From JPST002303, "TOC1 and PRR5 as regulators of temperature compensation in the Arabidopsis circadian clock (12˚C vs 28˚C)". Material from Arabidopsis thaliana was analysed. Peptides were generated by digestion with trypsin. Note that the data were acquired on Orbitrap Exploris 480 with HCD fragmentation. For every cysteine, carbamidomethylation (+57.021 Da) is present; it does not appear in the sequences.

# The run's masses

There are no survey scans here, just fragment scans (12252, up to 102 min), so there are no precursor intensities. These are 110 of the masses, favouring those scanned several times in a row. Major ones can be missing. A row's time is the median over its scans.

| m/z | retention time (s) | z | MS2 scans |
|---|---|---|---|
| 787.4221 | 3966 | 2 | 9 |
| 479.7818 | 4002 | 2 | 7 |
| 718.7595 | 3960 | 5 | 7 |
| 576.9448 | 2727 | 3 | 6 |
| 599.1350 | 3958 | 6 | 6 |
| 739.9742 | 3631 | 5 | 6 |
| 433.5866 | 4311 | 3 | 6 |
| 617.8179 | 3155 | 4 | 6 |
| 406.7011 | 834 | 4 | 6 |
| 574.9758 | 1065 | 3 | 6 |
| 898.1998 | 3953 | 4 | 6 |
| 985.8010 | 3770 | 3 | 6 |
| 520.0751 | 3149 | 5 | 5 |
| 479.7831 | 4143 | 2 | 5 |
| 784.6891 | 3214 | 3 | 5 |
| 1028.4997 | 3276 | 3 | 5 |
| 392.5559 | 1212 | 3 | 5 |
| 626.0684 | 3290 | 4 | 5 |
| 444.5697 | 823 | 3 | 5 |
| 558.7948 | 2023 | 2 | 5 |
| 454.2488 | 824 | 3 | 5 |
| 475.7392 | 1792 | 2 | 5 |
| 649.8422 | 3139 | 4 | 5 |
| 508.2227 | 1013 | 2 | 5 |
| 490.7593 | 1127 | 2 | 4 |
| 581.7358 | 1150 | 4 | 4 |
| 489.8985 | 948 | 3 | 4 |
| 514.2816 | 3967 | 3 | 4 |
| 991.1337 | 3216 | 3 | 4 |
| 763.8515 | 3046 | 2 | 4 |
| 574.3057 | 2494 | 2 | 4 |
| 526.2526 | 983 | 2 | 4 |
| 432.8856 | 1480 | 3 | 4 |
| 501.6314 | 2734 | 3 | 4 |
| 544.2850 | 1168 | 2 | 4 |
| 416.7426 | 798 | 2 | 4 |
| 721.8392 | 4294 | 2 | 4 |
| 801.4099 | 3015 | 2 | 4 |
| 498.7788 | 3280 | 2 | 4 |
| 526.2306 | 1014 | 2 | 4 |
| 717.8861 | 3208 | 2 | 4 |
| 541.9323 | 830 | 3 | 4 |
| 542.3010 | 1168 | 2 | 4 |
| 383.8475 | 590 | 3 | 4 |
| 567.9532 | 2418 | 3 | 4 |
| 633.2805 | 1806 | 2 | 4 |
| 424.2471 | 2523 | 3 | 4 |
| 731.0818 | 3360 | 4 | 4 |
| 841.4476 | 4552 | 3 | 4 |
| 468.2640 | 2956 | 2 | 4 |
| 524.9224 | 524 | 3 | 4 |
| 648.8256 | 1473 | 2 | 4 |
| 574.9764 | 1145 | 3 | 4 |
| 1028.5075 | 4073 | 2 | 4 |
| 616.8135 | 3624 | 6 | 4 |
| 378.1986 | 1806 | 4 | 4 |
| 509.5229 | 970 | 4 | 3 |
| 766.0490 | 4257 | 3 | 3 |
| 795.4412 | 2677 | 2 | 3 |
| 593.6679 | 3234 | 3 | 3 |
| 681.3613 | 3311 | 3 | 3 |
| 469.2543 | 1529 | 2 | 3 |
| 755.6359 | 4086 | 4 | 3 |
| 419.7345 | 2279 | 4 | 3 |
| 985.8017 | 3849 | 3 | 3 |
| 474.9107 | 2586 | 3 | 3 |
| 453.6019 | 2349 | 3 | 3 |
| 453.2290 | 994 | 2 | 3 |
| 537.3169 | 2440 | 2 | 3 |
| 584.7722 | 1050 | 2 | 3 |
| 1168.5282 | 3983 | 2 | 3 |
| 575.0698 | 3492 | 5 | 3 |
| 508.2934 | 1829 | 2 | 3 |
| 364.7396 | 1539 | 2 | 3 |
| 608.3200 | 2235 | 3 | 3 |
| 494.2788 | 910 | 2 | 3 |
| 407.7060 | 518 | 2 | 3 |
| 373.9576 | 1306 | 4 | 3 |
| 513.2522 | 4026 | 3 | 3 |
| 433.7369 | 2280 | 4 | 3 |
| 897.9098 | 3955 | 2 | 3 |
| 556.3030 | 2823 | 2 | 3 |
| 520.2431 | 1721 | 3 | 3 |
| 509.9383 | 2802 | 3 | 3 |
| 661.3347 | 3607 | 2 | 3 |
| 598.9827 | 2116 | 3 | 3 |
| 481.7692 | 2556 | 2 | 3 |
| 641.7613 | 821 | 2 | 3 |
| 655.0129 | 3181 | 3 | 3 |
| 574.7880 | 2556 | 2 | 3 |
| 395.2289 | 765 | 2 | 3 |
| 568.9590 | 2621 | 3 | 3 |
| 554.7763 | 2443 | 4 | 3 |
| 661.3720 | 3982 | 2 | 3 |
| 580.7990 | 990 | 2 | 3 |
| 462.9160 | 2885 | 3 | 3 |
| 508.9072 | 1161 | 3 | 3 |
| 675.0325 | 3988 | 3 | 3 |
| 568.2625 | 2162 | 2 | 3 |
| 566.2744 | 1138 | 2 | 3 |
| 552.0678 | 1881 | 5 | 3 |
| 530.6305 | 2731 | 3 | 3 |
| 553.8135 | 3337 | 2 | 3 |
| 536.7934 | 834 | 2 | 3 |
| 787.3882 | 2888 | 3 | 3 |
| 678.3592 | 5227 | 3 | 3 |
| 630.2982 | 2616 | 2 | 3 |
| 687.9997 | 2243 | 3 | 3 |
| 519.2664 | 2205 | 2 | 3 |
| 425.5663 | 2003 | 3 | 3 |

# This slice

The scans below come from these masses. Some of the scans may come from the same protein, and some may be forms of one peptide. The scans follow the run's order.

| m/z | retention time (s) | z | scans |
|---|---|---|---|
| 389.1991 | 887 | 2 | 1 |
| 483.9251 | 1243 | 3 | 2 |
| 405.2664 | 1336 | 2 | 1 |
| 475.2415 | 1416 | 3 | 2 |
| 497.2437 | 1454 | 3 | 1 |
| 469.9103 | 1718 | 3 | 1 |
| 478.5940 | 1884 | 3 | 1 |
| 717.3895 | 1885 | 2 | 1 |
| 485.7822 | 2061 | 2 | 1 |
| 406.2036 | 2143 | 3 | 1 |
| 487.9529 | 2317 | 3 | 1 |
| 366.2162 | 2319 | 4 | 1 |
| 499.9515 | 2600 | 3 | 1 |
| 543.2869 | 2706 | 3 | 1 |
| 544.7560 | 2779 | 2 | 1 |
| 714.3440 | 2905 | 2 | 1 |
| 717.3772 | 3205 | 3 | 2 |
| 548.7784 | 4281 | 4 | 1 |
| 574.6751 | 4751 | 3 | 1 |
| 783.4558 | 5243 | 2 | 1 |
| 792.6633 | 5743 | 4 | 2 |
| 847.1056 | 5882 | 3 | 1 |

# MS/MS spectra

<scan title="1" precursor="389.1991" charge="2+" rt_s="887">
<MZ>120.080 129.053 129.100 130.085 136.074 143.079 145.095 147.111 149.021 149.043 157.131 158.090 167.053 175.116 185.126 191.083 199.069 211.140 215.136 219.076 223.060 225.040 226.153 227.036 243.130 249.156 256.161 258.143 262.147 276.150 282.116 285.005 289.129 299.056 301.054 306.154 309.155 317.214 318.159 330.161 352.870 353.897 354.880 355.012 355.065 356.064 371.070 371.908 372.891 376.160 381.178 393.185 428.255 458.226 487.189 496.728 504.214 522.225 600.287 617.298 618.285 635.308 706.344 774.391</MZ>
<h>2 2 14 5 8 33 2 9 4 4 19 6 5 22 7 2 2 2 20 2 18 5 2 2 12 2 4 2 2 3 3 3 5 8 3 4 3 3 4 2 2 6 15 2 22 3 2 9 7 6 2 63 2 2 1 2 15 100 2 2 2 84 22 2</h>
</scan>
Ions assigned:
  143.079 b2+
  157.131 int AL-CO
  158.090 y1-NH3+
  175.116 y1+
  185.126 int AL
  191.083 int SM-CO
  215.136 int LE-CO
  219.076 int SM
  243.130 int LE
  256.161 b3+
  289.129 y2-NH3+
  306.154 y2+
  309.155 y5-H2O++
  318.159 y5++
  330.161 int LES
  376.160 y3-NH3+
  393.185 y3+
  504.214 y4-H2O+
  522.225 y4+
  617.298 y5-H2O+
  618.285 y5-NH3+
  635.308 y5+
  706.344 y6+
Call: AALESMR (0.99)

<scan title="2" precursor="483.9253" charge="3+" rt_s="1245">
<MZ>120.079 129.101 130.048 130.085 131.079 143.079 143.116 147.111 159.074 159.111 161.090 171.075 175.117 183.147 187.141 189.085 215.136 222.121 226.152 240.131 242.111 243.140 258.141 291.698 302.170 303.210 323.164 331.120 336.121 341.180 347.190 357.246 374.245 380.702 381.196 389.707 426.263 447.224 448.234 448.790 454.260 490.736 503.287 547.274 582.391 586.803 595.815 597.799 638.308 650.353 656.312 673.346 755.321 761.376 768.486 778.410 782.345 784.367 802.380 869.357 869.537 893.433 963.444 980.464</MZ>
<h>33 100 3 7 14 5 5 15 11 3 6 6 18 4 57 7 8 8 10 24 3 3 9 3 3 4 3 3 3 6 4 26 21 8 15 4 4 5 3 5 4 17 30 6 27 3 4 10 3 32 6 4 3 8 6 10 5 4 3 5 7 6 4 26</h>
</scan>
Ions assigned:
  129.101 y1-H2O+
  130.085 y1-NH3+
  131.079 a2+
  147.111 y1+
  159.074 b2+
  242.111 b3-H2O+
  291.698 y5++
  357.246 y3+
  426.263 y8-H2O++
  582.391 y5+
  595.815 y11++
  768.486 y7+
  869.537 y8+
Call: ASTSSM(ox)TSVPKPLK (0.99)

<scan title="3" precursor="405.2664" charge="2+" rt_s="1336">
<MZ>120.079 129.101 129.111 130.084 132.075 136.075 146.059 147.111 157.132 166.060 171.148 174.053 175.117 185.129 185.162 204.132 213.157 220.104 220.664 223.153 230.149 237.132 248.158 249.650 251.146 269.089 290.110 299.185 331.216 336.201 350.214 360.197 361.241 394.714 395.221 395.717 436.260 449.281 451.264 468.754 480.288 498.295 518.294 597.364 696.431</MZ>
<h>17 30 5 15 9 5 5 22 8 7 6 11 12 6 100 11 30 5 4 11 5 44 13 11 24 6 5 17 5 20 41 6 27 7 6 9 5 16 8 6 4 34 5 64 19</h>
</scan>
Ions assigned:
  129.101 y1-H2O+
  130.084 y1-NH3+
  147.111 y1+
  185.162 a2+
  213.157 b2+
  223.153 int HI-CO
  230.149 y2-H2O+
  237.132 int VH
  248.158 y2+
  249.650 y4++
  251.146 int HI
  299.185 y5++
  336.201 int VVH
  350.214 int VHI
  361.241 y3+
  449.281 b4+
  451.264 int VHIT
  480.288 y4-H2O+
  498.295 y4+
  597.364 y5+
  696.431 y6+
Call: LVVHITK (0.99)

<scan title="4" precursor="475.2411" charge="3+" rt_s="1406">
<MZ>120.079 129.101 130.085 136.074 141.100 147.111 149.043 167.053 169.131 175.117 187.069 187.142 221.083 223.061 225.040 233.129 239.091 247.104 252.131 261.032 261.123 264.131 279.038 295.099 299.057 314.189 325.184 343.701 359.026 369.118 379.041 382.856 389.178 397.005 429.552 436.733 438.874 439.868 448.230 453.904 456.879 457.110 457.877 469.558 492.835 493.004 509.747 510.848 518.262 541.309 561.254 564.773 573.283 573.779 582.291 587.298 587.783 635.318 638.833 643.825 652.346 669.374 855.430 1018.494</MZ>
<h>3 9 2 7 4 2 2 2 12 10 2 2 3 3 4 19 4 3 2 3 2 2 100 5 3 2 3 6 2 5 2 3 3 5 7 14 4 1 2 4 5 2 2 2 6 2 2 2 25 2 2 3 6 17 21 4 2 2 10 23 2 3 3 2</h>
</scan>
Ions assigned:
  136.074 Y immonium
  175.117 y1+
  233.129 a2+
  261.123 b2+
  314.189 y2-NH3+
  325.184 b3-CH4SO+
  343.701 y5++
  389.178 b3+
  436.733 y7++
  453.904 p-CH4SO+++
  469.558 p-NH3+++
  509.747 y8-NH3++
  518.262 y8++
  541.309 y4-NH3+
  573.283 y9-H2O++
  573.779 y9-NH3++
  582.291 y9++
  638.833 y10++
  669.374 y5-NH3+
  855.430 y7-NH3+
  1018.494 y8-NH3+
Call: M(ox)LQYGEQNIRR (0.99)

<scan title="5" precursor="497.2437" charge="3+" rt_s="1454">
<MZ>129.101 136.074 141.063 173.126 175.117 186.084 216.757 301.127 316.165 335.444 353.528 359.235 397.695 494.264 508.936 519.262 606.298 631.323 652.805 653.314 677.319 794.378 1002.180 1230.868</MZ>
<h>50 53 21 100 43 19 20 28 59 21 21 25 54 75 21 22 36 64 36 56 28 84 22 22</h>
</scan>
Ions assigned:
  175.117 y1+
  186.084 b2+
  359.235 y3+
  519.262 y4+
  606.298 y5+
  652.805 y12++
  677.319 y6+
Call: ANGLRDEGASCLAR (0.90)

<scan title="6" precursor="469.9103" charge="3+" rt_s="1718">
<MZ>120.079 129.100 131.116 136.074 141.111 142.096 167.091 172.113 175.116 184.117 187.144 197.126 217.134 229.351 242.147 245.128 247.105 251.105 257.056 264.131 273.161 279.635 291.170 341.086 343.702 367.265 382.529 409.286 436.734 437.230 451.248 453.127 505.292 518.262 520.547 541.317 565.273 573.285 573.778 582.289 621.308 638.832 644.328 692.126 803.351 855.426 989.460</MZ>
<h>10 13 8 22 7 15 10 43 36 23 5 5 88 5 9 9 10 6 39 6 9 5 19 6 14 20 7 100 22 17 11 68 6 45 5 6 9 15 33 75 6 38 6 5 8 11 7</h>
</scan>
Compared with scan 4, the neutral mass is about 15.99 Da lighter. The peaks in common include scan 4's y1+, y5++, y7++, y8++, y9++ and y10++. Moved by the same mass: scan 4's b2+ to 245.128.
Ions assigned:
  136.074 Y immonium
  175.116 y1+
  217.134 a2+
  242.147 int LQ
  245.128 b2+
  343.702 y5++
  436.734 y7++
  518.262 y8++
  541.317 y4-NH3+
  573.285 y9-H2O++
  573.778 y9-NH3++
  582.289 y9++
  638.832 y10++
  855.426 y7-NH3+
Call: MLQYGEQNIRR (0.99)

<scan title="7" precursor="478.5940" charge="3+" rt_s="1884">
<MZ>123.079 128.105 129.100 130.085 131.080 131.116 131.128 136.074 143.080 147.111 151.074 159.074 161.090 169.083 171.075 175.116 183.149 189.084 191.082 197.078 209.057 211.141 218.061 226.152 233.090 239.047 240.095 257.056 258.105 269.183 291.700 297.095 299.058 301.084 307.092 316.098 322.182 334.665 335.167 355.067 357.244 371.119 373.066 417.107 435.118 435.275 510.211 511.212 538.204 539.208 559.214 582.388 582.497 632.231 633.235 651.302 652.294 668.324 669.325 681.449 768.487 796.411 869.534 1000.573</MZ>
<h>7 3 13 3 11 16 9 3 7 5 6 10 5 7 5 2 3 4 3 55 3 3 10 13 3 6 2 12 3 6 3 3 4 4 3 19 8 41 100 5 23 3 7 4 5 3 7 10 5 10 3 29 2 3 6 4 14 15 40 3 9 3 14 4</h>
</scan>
Compared with scan 2, the neutral mass is about 15.99 Da lighter. Shared peaks include scan 2's b2+, y1+, y3+, y5+, y5++, y7+ and y8+.
Ions assigned:
  129.100 y1-H2O+
  130.085 y1-NH3+
  131.080 a2+
  147.111 y1+
  159.074 b2+
  291.700 y5++
  357.244 y3+
  435.275 y8++
  582.388 y5+
  681.449 y6+
  768.487 y7+
  869.534 y8+
  1000.573 y9+
Call: ASTSSMTSVPKPLK (0.99)

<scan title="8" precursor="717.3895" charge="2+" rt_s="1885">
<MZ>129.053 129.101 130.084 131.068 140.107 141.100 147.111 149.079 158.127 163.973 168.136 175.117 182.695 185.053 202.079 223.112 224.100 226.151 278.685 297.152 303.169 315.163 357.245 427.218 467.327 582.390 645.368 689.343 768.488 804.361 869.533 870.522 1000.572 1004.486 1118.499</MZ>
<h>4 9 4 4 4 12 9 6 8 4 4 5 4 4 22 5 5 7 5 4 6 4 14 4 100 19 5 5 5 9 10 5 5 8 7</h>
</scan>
The same neutral mass as scan 7, at another charge and at about the same time. Recurring here: that scan's y1+, y3+, y5+, y7+, y8+ and y9+.
Ions assigned:
  129.101 y1-H2O+
  130.084 y1-NH3+
  147.111 y1+
  357.245 y3+
  467.327 y4-H2O+
  582.390 y5+
  768.488 y7+
  869.533 y8+
  1000.572 y9+
Call: ASTSSMTSVPKPLK (0.90)

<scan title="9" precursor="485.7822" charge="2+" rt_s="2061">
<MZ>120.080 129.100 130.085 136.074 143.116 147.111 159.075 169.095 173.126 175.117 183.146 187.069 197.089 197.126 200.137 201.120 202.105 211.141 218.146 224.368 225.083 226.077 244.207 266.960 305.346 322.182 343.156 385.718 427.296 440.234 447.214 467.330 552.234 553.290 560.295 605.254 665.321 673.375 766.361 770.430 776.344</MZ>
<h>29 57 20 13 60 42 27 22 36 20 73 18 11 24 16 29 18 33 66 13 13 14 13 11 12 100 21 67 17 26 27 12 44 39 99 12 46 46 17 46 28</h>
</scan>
Ions assigned:
  129.100 y1-H2O+
  130.085 y1-NH3+
  147.111 y1+
  173.126 a2+
  200.137 y2-H2O+
  201.120 b2+
  218.146 y2+
  343.156 int LND
  385.718 y7++
  447.214 y4+
  553.290 int PILND
  560.295 y5+
  673.375 y6+
  770.430 y7+
Call: LSPILNDAK (0.99)

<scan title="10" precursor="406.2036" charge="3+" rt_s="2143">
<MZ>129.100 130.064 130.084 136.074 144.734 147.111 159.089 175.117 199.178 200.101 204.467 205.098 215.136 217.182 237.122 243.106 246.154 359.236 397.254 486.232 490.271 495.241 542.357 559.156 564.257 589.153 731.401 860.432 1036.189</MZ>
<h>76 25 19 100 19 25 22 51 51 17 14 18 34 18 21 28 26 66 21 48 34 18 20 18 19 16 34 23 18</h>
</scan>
Ions assigned:
  136.074 Y immonium
  175.117 y1+
  246.154 y2+
  359.236 y3+
  486.232 b7++
  490.271 y4+
  564.257 b4+
Call: KQFCYMIAR (0.99)

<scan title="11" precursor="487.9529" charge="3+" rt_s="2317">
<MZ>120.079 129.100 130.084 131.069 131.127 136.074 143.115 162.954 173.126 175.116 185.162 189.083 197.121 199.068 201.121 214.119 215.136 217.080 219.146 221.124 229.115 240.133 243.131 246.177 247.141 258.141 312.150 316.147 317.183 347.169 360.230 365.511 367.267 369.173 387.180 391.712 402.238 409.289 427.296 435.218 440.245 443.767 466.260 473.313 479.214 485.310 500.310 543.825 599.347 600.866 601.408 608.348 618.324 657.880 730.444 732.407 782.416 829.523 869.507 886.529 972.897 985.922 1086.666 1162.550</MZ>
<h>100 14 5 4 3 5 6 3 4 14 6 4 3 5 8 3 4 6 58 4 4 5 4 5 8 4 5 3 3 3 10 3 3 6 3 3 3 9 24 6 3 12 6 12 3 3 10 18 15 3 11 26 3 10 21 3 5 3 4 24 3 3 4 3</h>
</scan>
Ions assigned:
  120.079 F immonium
  173.126 int SL-CO
  175.116 y1+
  189.083 int ES-CO
  199.068 int ES-H2O
  201.121 int SL
  217.080 int ES
  219.146 a2+
  229.115 int VE
  240.133 int EK-H2O
  247.141 b2+
  258.141 int EK
  316.147 int VES
  360.230 y3+
  387.180 int ESLG
  427.296 int KIGK
  443.767 y8++
  473.313 y4+
  500.310 y9++
  543.825 y10++
  599.347 y11-H2O++
  601.408 y5+
  608.348 y11++
  657.880 y12++
  730.444 y6+
  829.523 y7+
  869.507 y8-NH3+
  886.529 y8+
  1086.666 y10+
Call: FVESLGVEKIGKR (0.99)

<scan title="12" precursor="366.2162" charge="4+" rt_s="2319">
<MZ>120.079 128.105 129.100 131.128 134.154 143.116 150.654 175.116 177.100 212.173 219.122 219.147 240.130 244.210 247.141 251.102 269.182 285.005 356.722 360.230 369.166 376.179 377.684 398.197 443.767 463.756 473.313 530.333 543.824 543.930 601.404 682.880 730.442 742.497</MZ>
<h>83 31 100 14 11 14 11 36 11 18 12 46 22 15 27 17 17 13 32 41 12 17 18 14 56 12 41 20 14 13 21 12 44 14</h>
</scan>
Same neutral mass as scan 11, in a different charge state and at about the same time. Shared peaks include that scan's b2+, y1+, y3+, y4+, y5+, y6+, y8++ and y10++.
Ions assigned:
  120.079 F immonium
  175.116 y1+
  219.147 a2+
  247.141 b2+
  356.722 y6-H2O++
  360.230 y3+
  376.179 b3+
  443.767 y8++
  473.313 y4+
  543.824 y10++
  601.404 y5+
  730.442 y6+
Call: FVESLGVEKIGKR (0.99)

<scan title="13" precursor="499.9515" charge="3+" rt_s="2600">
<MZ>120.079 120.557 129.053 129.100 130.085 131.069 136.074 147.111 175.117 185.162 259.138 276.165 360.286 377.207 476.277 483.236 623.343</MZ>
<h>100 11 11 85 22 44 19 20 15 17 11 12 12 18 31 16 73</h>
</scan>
Ions assigned:
  120.079 F immonium
  175.117 y1+
  259.138 y2-NH3+
  276.165 y2+
  377.207 y3+
  476.277 y4+
  623.343 y5+
Call: KFSGKDVIFVTTR (0.90)

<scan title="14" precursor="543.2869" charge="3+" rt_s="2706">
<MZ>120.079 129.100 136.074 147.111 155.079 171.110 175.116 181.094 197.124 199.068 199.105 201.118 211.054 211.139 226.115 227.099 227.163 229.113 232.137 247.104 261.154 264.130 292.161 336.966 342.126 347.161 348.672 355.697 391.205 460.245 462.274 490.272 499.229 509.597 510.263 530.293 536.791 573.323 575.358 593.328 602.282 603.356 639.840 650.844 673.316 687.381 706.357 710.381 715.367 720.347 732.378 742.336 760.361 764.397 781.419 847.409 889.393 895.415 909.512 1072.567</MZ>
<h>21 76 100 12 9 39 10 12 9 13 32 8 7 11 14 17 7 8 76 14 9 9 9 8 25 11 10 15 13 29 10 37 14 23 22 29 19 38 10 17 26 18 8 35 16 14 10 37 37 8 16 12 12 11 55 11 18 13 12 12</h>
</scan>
Ions assigned:
  136.074 Y immonium
  171.110 a2+
  175.116 y1+
  181.094 b2-H2O+
  199.105 b2+
  227.099 int PE
  229.113 int DI
  232.137 y2+
  292.161 int YK
  342.126 int PED
  347.161 y3+
  355.697 y6++
  460.245 y4+
  509.597 y13+++
  536.791 y9++
  573.323 y5+
  593.328 y10++
  650.844 y11++
  706.357 y12-H2O++
  710.381 y6+
  715.367 y12++
  764.397 y7-NH3+
  781.419 y7+
  847.409 b7+
  909.512 y8+
  1072.567 y9+
Call: TPEDIYKAHLLDGR (0.99)

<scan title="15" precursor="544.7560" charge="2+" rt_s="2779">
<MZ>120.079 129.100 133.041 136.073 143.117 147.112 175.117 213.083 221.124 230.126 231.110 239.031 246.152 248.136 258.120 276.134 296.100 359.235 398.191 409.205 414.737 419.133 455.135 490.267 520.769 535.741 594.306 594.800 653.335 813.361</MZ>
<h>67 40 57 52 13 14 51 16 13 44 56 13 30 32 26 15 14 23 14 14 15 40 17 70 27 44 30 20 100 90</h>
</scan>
Against scan 10, this peptide measures about 128.09 Da lighter. Shared peaks include that scan's y1+, y2+ and y3+.
Ions assigned:
  120.079 F immonium
  133.041 C(cam) immonium
  136.073 Y immonium
  175.117 y1+
  246.152 y2+
  248.136 a2+
  258.120 b2-H2O+
  276.134 b2+
  359.235 y3+
  419.133 b3-NH3+
  455.135 int CYM
  535.741 p-H2O++
  653.335 y5+
  813.361 y6+
Call: QFCYMIAR (0.99)

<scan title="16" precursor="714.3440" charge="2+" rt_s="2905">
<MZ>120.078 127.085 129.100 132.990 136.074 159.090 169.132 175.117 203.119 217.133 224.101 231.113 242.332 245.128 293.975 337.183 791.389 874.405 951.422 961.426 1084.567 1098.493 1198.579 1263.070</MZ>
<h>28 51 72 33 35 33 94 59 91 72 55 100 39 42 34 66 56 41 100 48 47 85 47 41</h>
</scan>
Ions assigned:
  120.078 F immonium
  175.117 y1+
  203.119 a2+
  231.113 b2+
  791.389 y7+
  951.422 y8+
  1098.493 y9+
Call: VMVFCNTLNSSR (0.90)

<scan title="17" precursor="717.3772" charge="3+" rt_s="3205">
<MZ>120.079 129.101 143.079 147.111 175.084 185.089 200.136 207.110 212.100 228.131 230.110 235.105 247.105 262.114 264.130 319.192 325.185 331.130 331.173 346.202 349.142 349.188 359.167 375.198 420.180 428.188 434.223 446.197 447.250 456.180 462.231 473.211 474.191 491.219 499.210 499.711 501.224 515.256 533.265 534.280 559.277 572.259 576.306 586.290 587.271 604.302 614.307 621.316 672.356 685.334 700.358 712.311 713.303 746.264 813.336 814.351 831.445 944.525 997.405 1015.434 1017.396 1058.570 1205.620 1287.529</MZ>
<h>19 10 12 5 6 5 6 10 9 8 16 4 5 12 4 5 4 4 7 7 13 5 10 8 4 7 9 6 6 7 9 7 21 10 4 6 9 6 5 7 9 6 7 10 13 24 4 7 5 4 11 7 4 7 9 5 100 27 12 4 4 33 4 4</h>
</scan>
Ions assigned: no ion series assigned
Call: not identified

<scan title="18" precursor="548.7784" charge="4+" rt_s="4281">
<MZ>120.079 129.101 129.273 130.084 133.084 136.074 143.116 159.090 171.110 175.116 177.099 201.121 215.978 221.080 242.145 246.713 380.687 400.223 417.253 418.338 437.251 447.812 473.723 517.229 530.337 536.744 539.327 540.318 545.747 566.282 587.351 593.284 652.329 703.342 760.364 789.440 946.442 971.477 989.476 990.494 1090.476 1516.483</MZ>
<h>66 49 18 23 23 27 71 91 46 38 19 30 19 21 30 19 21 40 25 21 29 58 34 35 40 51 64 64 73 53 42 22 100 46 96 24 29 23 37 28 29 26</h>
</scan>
Ions assigned:
  120.079 F immonium
  136.074 Y immonium
  143.116 int IG-CO
  159.090 W immonium
  171.110 int IG
  175.116 y1+
  380.687 y6++
  400.223 b7-H2O++
  417.253 b3+
  437.251 y3+
  473.723 y7++
  517.229 y8++
  530.337 b4+
  536.744 y9-H2O++
  545.747 y9++
  566.282 y4+
  587.351 b5+
  593.284 y10-H2O++
  703.342 y5+
  760.364 y6+
  946.442 y7+
  971.477 b9-H2O+
  989.476 b9+
  1090.476 y9+
Call: FRLIGTEGDIGSWGHEYVR (0.99)

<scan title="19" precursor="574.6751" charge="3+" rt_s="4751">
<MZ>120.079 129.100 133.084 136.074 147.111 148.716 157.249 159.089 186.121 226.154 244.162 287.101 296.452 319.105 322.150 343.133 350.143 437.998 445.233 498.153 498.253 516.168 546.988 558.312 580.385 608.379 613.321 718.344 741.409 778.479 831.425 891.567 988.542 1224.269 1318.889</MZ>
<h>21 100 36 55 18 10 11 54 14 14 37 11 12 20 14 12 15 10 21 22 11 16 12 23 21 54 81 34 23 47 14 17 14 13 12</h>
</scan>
Ions assigned:
  129.100 y1-H2O+
  147.111 y1+
  226.154 y2-H2O+
  244.162 y2+
  445.233 y4+
  558.312 y5+
  580.385 a6+
  608.379 b6+
  718.344 y6+
  778.479 b8+
  831.425 y7+
  891.567 b9+
Call: RAVPLALGLLCISNPK (0.90)

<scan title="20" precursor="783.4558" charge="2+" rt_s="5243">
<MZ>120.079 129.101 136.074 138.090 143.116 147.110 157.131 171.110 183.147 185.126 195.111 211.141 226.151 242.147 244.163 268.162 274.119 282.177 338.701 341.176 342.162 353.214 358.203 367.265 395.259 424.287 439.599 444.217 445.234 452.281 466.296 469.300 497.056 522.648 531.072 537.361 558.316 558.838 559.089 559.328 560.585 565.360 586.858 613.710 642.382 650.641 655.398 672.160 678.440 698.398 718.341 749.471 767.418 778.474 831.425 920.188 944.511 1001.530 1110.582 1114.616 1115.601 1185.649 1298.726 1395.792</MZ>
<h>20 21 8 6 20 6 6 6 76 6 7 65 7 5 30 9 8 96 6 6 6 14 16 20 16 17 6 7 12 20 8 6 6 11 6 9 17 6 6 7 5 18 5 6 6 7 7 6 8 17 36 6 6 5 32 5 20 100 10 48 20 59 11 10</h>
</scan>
Compared with scan 19, this peptide measures about 156.11 Da lighter. Recurring here: scan 19's y1+, y2+, y4+, y5+, y6+ and y7+. Shifted by that mass: that scan's b6+ to 452.281 (b5+ here).
Ions assigned:
  129.101 y1-H2O+
  143.116 a2+
  147.110 y1+
  157.131 int LA-CO
  171.110 b2+
  183.147 int PL-CO
  185.126 int LA
  211.141 int PL
  226.151 y2-H2O+
  242.147 int ALG
  244.163 y2+
  268.162 b3+
  274.119 int LC
  282.177 int PLA
  341.176 y3-NH3+
  358.203 y3+
  395.259 int PLAL
  424.287 a5+
  445.234 y4+
  452.281 b5+
  558.316 y5+
  565.360 b6+
  698.398 y13++
  718.341 y6+
  831.425 y7+
  944.511 y8+
  1001.530 y9+
  1114.616 y10+
  1185.649 y11+
  1298.726 y12+
  1395.792 y13+
Call: AVPLALGLLCISNPK (0.99)

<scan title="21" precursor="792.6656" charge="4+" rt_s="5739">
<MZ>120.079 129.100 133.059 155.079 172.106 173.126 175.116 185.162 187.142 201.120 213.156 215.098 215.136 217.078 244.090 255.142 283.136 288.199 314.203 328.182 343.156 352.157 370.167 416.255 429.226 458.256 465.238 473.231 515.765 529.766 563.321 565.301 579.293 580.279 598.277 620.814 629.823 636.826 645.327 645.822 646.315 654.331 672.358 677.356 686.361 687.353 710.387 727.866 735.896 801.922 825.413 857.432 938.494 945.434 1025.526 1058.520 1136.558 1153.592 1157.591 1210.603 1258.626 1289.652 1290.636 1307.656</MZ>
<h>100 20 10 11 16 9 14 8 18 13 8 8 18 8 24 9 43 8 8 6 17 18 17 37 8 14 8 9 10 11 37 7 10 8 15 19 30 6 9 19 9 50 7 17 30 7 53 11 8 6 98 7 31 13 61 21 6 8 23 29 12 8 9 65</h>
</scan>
Ions assigned:
  120.079 F immonium
  155.079 int PG
  173.126 int VT-CO
  175.116 y1+
  185.162 int IV-CO
  187.142 int TL-CO
  201.120 int VT
  213.156 int IV
  215.098 int VD
  215.136 int TL
  217.078 b2+
  244.090 int DQ
  283.136 int PGQ
  288.199 y2+
  314.203 int IVT
  328.182 int DIV
  343.156 int VDQ
  370.167 int PGQS
  416.255 y4+
  429.226 int DIVT
  458.256 b4+
  529.766 b9++
  563.321 y5+
  579.293 b10++
  598.277 int PGQSID
  620.814 b11-H2O++
  629.823 b11++
  645.327 y12-H2O++
  645.822 y12-NH3++
  654.331 y12++
  677.356 b12-H2O++
  686.361 b12++
  710.387 y6+
  727.866 y13++
  735.896 b13++
  825.413 y7+
  857.432 b15++
  938.494 y8+
  945.434 b8+
  1025.526 y9+
  1058.520 b9+
  1136.558 y10-NH3+
  1153.592 y10+
  1157.591 b10+
  1210.603 y11+
  1258.626 b11+
  1289.652 y12-H2O+
  1290.636 y12-NH3+
  1307.656 y12+
Call: TDKIKDEDIVTLVDQFPGQSIDFFGALR (0.99)

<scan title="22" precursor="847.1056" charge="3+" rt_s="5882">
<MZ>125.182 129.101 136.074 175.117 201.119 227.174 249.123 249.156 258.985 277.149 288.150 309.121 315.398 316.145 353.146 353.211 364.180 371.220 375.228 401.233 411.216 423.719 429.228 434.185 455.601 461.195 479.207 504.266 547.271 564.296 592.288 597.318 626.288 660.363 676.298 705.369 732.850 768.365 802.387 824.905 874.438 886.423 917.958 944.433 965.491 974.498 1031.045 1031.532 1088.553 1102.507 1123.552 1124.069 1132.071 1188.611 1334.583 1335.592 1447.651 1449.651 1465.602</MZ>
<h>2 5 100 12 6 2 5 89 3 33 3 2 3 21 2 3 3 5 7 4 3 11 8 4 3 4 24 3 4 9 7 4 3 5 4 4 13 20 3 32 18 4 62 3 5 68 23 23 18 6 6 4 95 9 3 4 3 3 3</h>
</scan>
Ions assigned:
  136.074 Y immonium
  175.117 y1+
  201.119 int LS
  227.174 int IL
  249.156 a2+
  277.149 b2+
  316.145 int LSD
  364.180 b3+
  371.220 int SVLA
  375.228 y3+
  423.719 y7++
  429.228 int LSDI
  461.195 b4-H2O+
  479.207 b4+
  504.266 y4+
  564.296 a5+
  592.288 b5+
  660.363 y5+
  676.298 y12++
  705.369 b6+
  732.850 y13++
  768.365 y14++
  824.905 y15++
  874.438 y16++
  917.958 y17++
  944.433 y8-NH3+
  965.491 y18-H2O++
  974.498 y18++
  1031.045 y19++
  1088.553 y20++
  1102.507 y10-NH3+
  1123.552 y21-NH3++
  1132.071 y21++
  1188.611 y22++
  1334.583 y12-NH3+
  1335.592 y12-NH3+ isotope
  1447.651 y13-NH3+
Call: YLSDILSVLALTMSADGERESLR (0.99)

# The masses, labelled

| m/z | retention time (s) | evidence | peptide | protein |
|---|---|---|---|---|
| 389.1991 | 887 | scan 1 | AALESMR | RPN1A |
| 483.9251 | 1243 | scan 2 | ASTSSM(ox)TSVPKPLK | RPN1A |
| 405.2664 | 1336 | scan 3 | LVVHITK | RCA |
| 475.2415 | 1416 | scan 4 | M(ox)LQYGEQNIRR | RPN1A |
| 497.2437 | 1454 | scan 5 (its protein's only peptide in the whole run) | ANGLRDEGASCLAR | T10O24.12 (Q9XIK2) (rests on one peptide) |
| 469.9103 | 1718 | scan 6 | MLQYGEQNIRR | RPN1A |
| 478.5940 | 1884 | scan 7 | ASTSSMTSVPKPLK | RPN1A |
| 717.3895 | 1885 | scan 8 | ASTSSMTSVPKPLK | RPN1A |
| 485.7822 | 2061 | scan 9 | LSPILNDAK | RPN1A |
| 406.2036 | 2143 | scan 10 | KQFCYMIAR | RPN1A (or a close relative) |
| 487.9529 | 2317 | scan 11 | FVESLGVEKIGKR | RCA |
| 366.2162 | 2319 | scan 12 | FVESLGVEKIGKR | RCA |
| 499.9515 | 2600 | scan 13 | KFSGKDVIFVTTR | RPS7C |
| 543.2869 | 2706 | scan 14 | TPEDIYKAHLLDGR | RPN1A (or a close relative) |
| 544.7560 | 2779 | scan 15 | QFCYMIAR | RPN1A (or a close relative) |
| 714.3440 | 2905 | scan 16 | VMVFCNTLNSSR | RH39 |
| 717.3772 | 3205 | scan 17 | unknown | - |
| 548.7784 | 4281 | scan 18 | FRLIGTEGDIGSWGHEYVR | RPN1A |
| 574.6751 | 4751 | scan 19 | RAVPLALGLLCISNPK | RPN1A (or a close relative) |
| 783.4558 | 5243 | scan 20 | AVPLALGLLCISNPK | RPN1A (or a close relative) |
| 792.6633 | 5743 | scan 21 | TDKIKDEDIVTLVDQFPGQSIDFFGALR | RCA |
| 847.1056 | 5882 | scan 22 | YLSDILSVLALTMSADGERESLR | RPN1A |

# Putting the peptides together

- Scans 1, 2, 4, 6, 7, 8, 9, 10, 14, 15, 18, 19, 20 and 22: 11 peptides of 26S proteasome non-ATPase regulatory subunit 2 homolog A (RPN1A, Q9SIV2). These scans cover residues 67-73, 78-91, 115-156, 287-295, 343-356, 506-514 and 660-685 of its 891 residues. 5 of the peptides could also come from a close relative.
- Scans 3, 11, 12 and 21: 3 peptides of Ribulose bisphosphate carboxylase/oxygenase activase, chloroplastic (RCA, P10896). These scans cover residues 141-147, 322-349 and 360-372 of its 474 residues.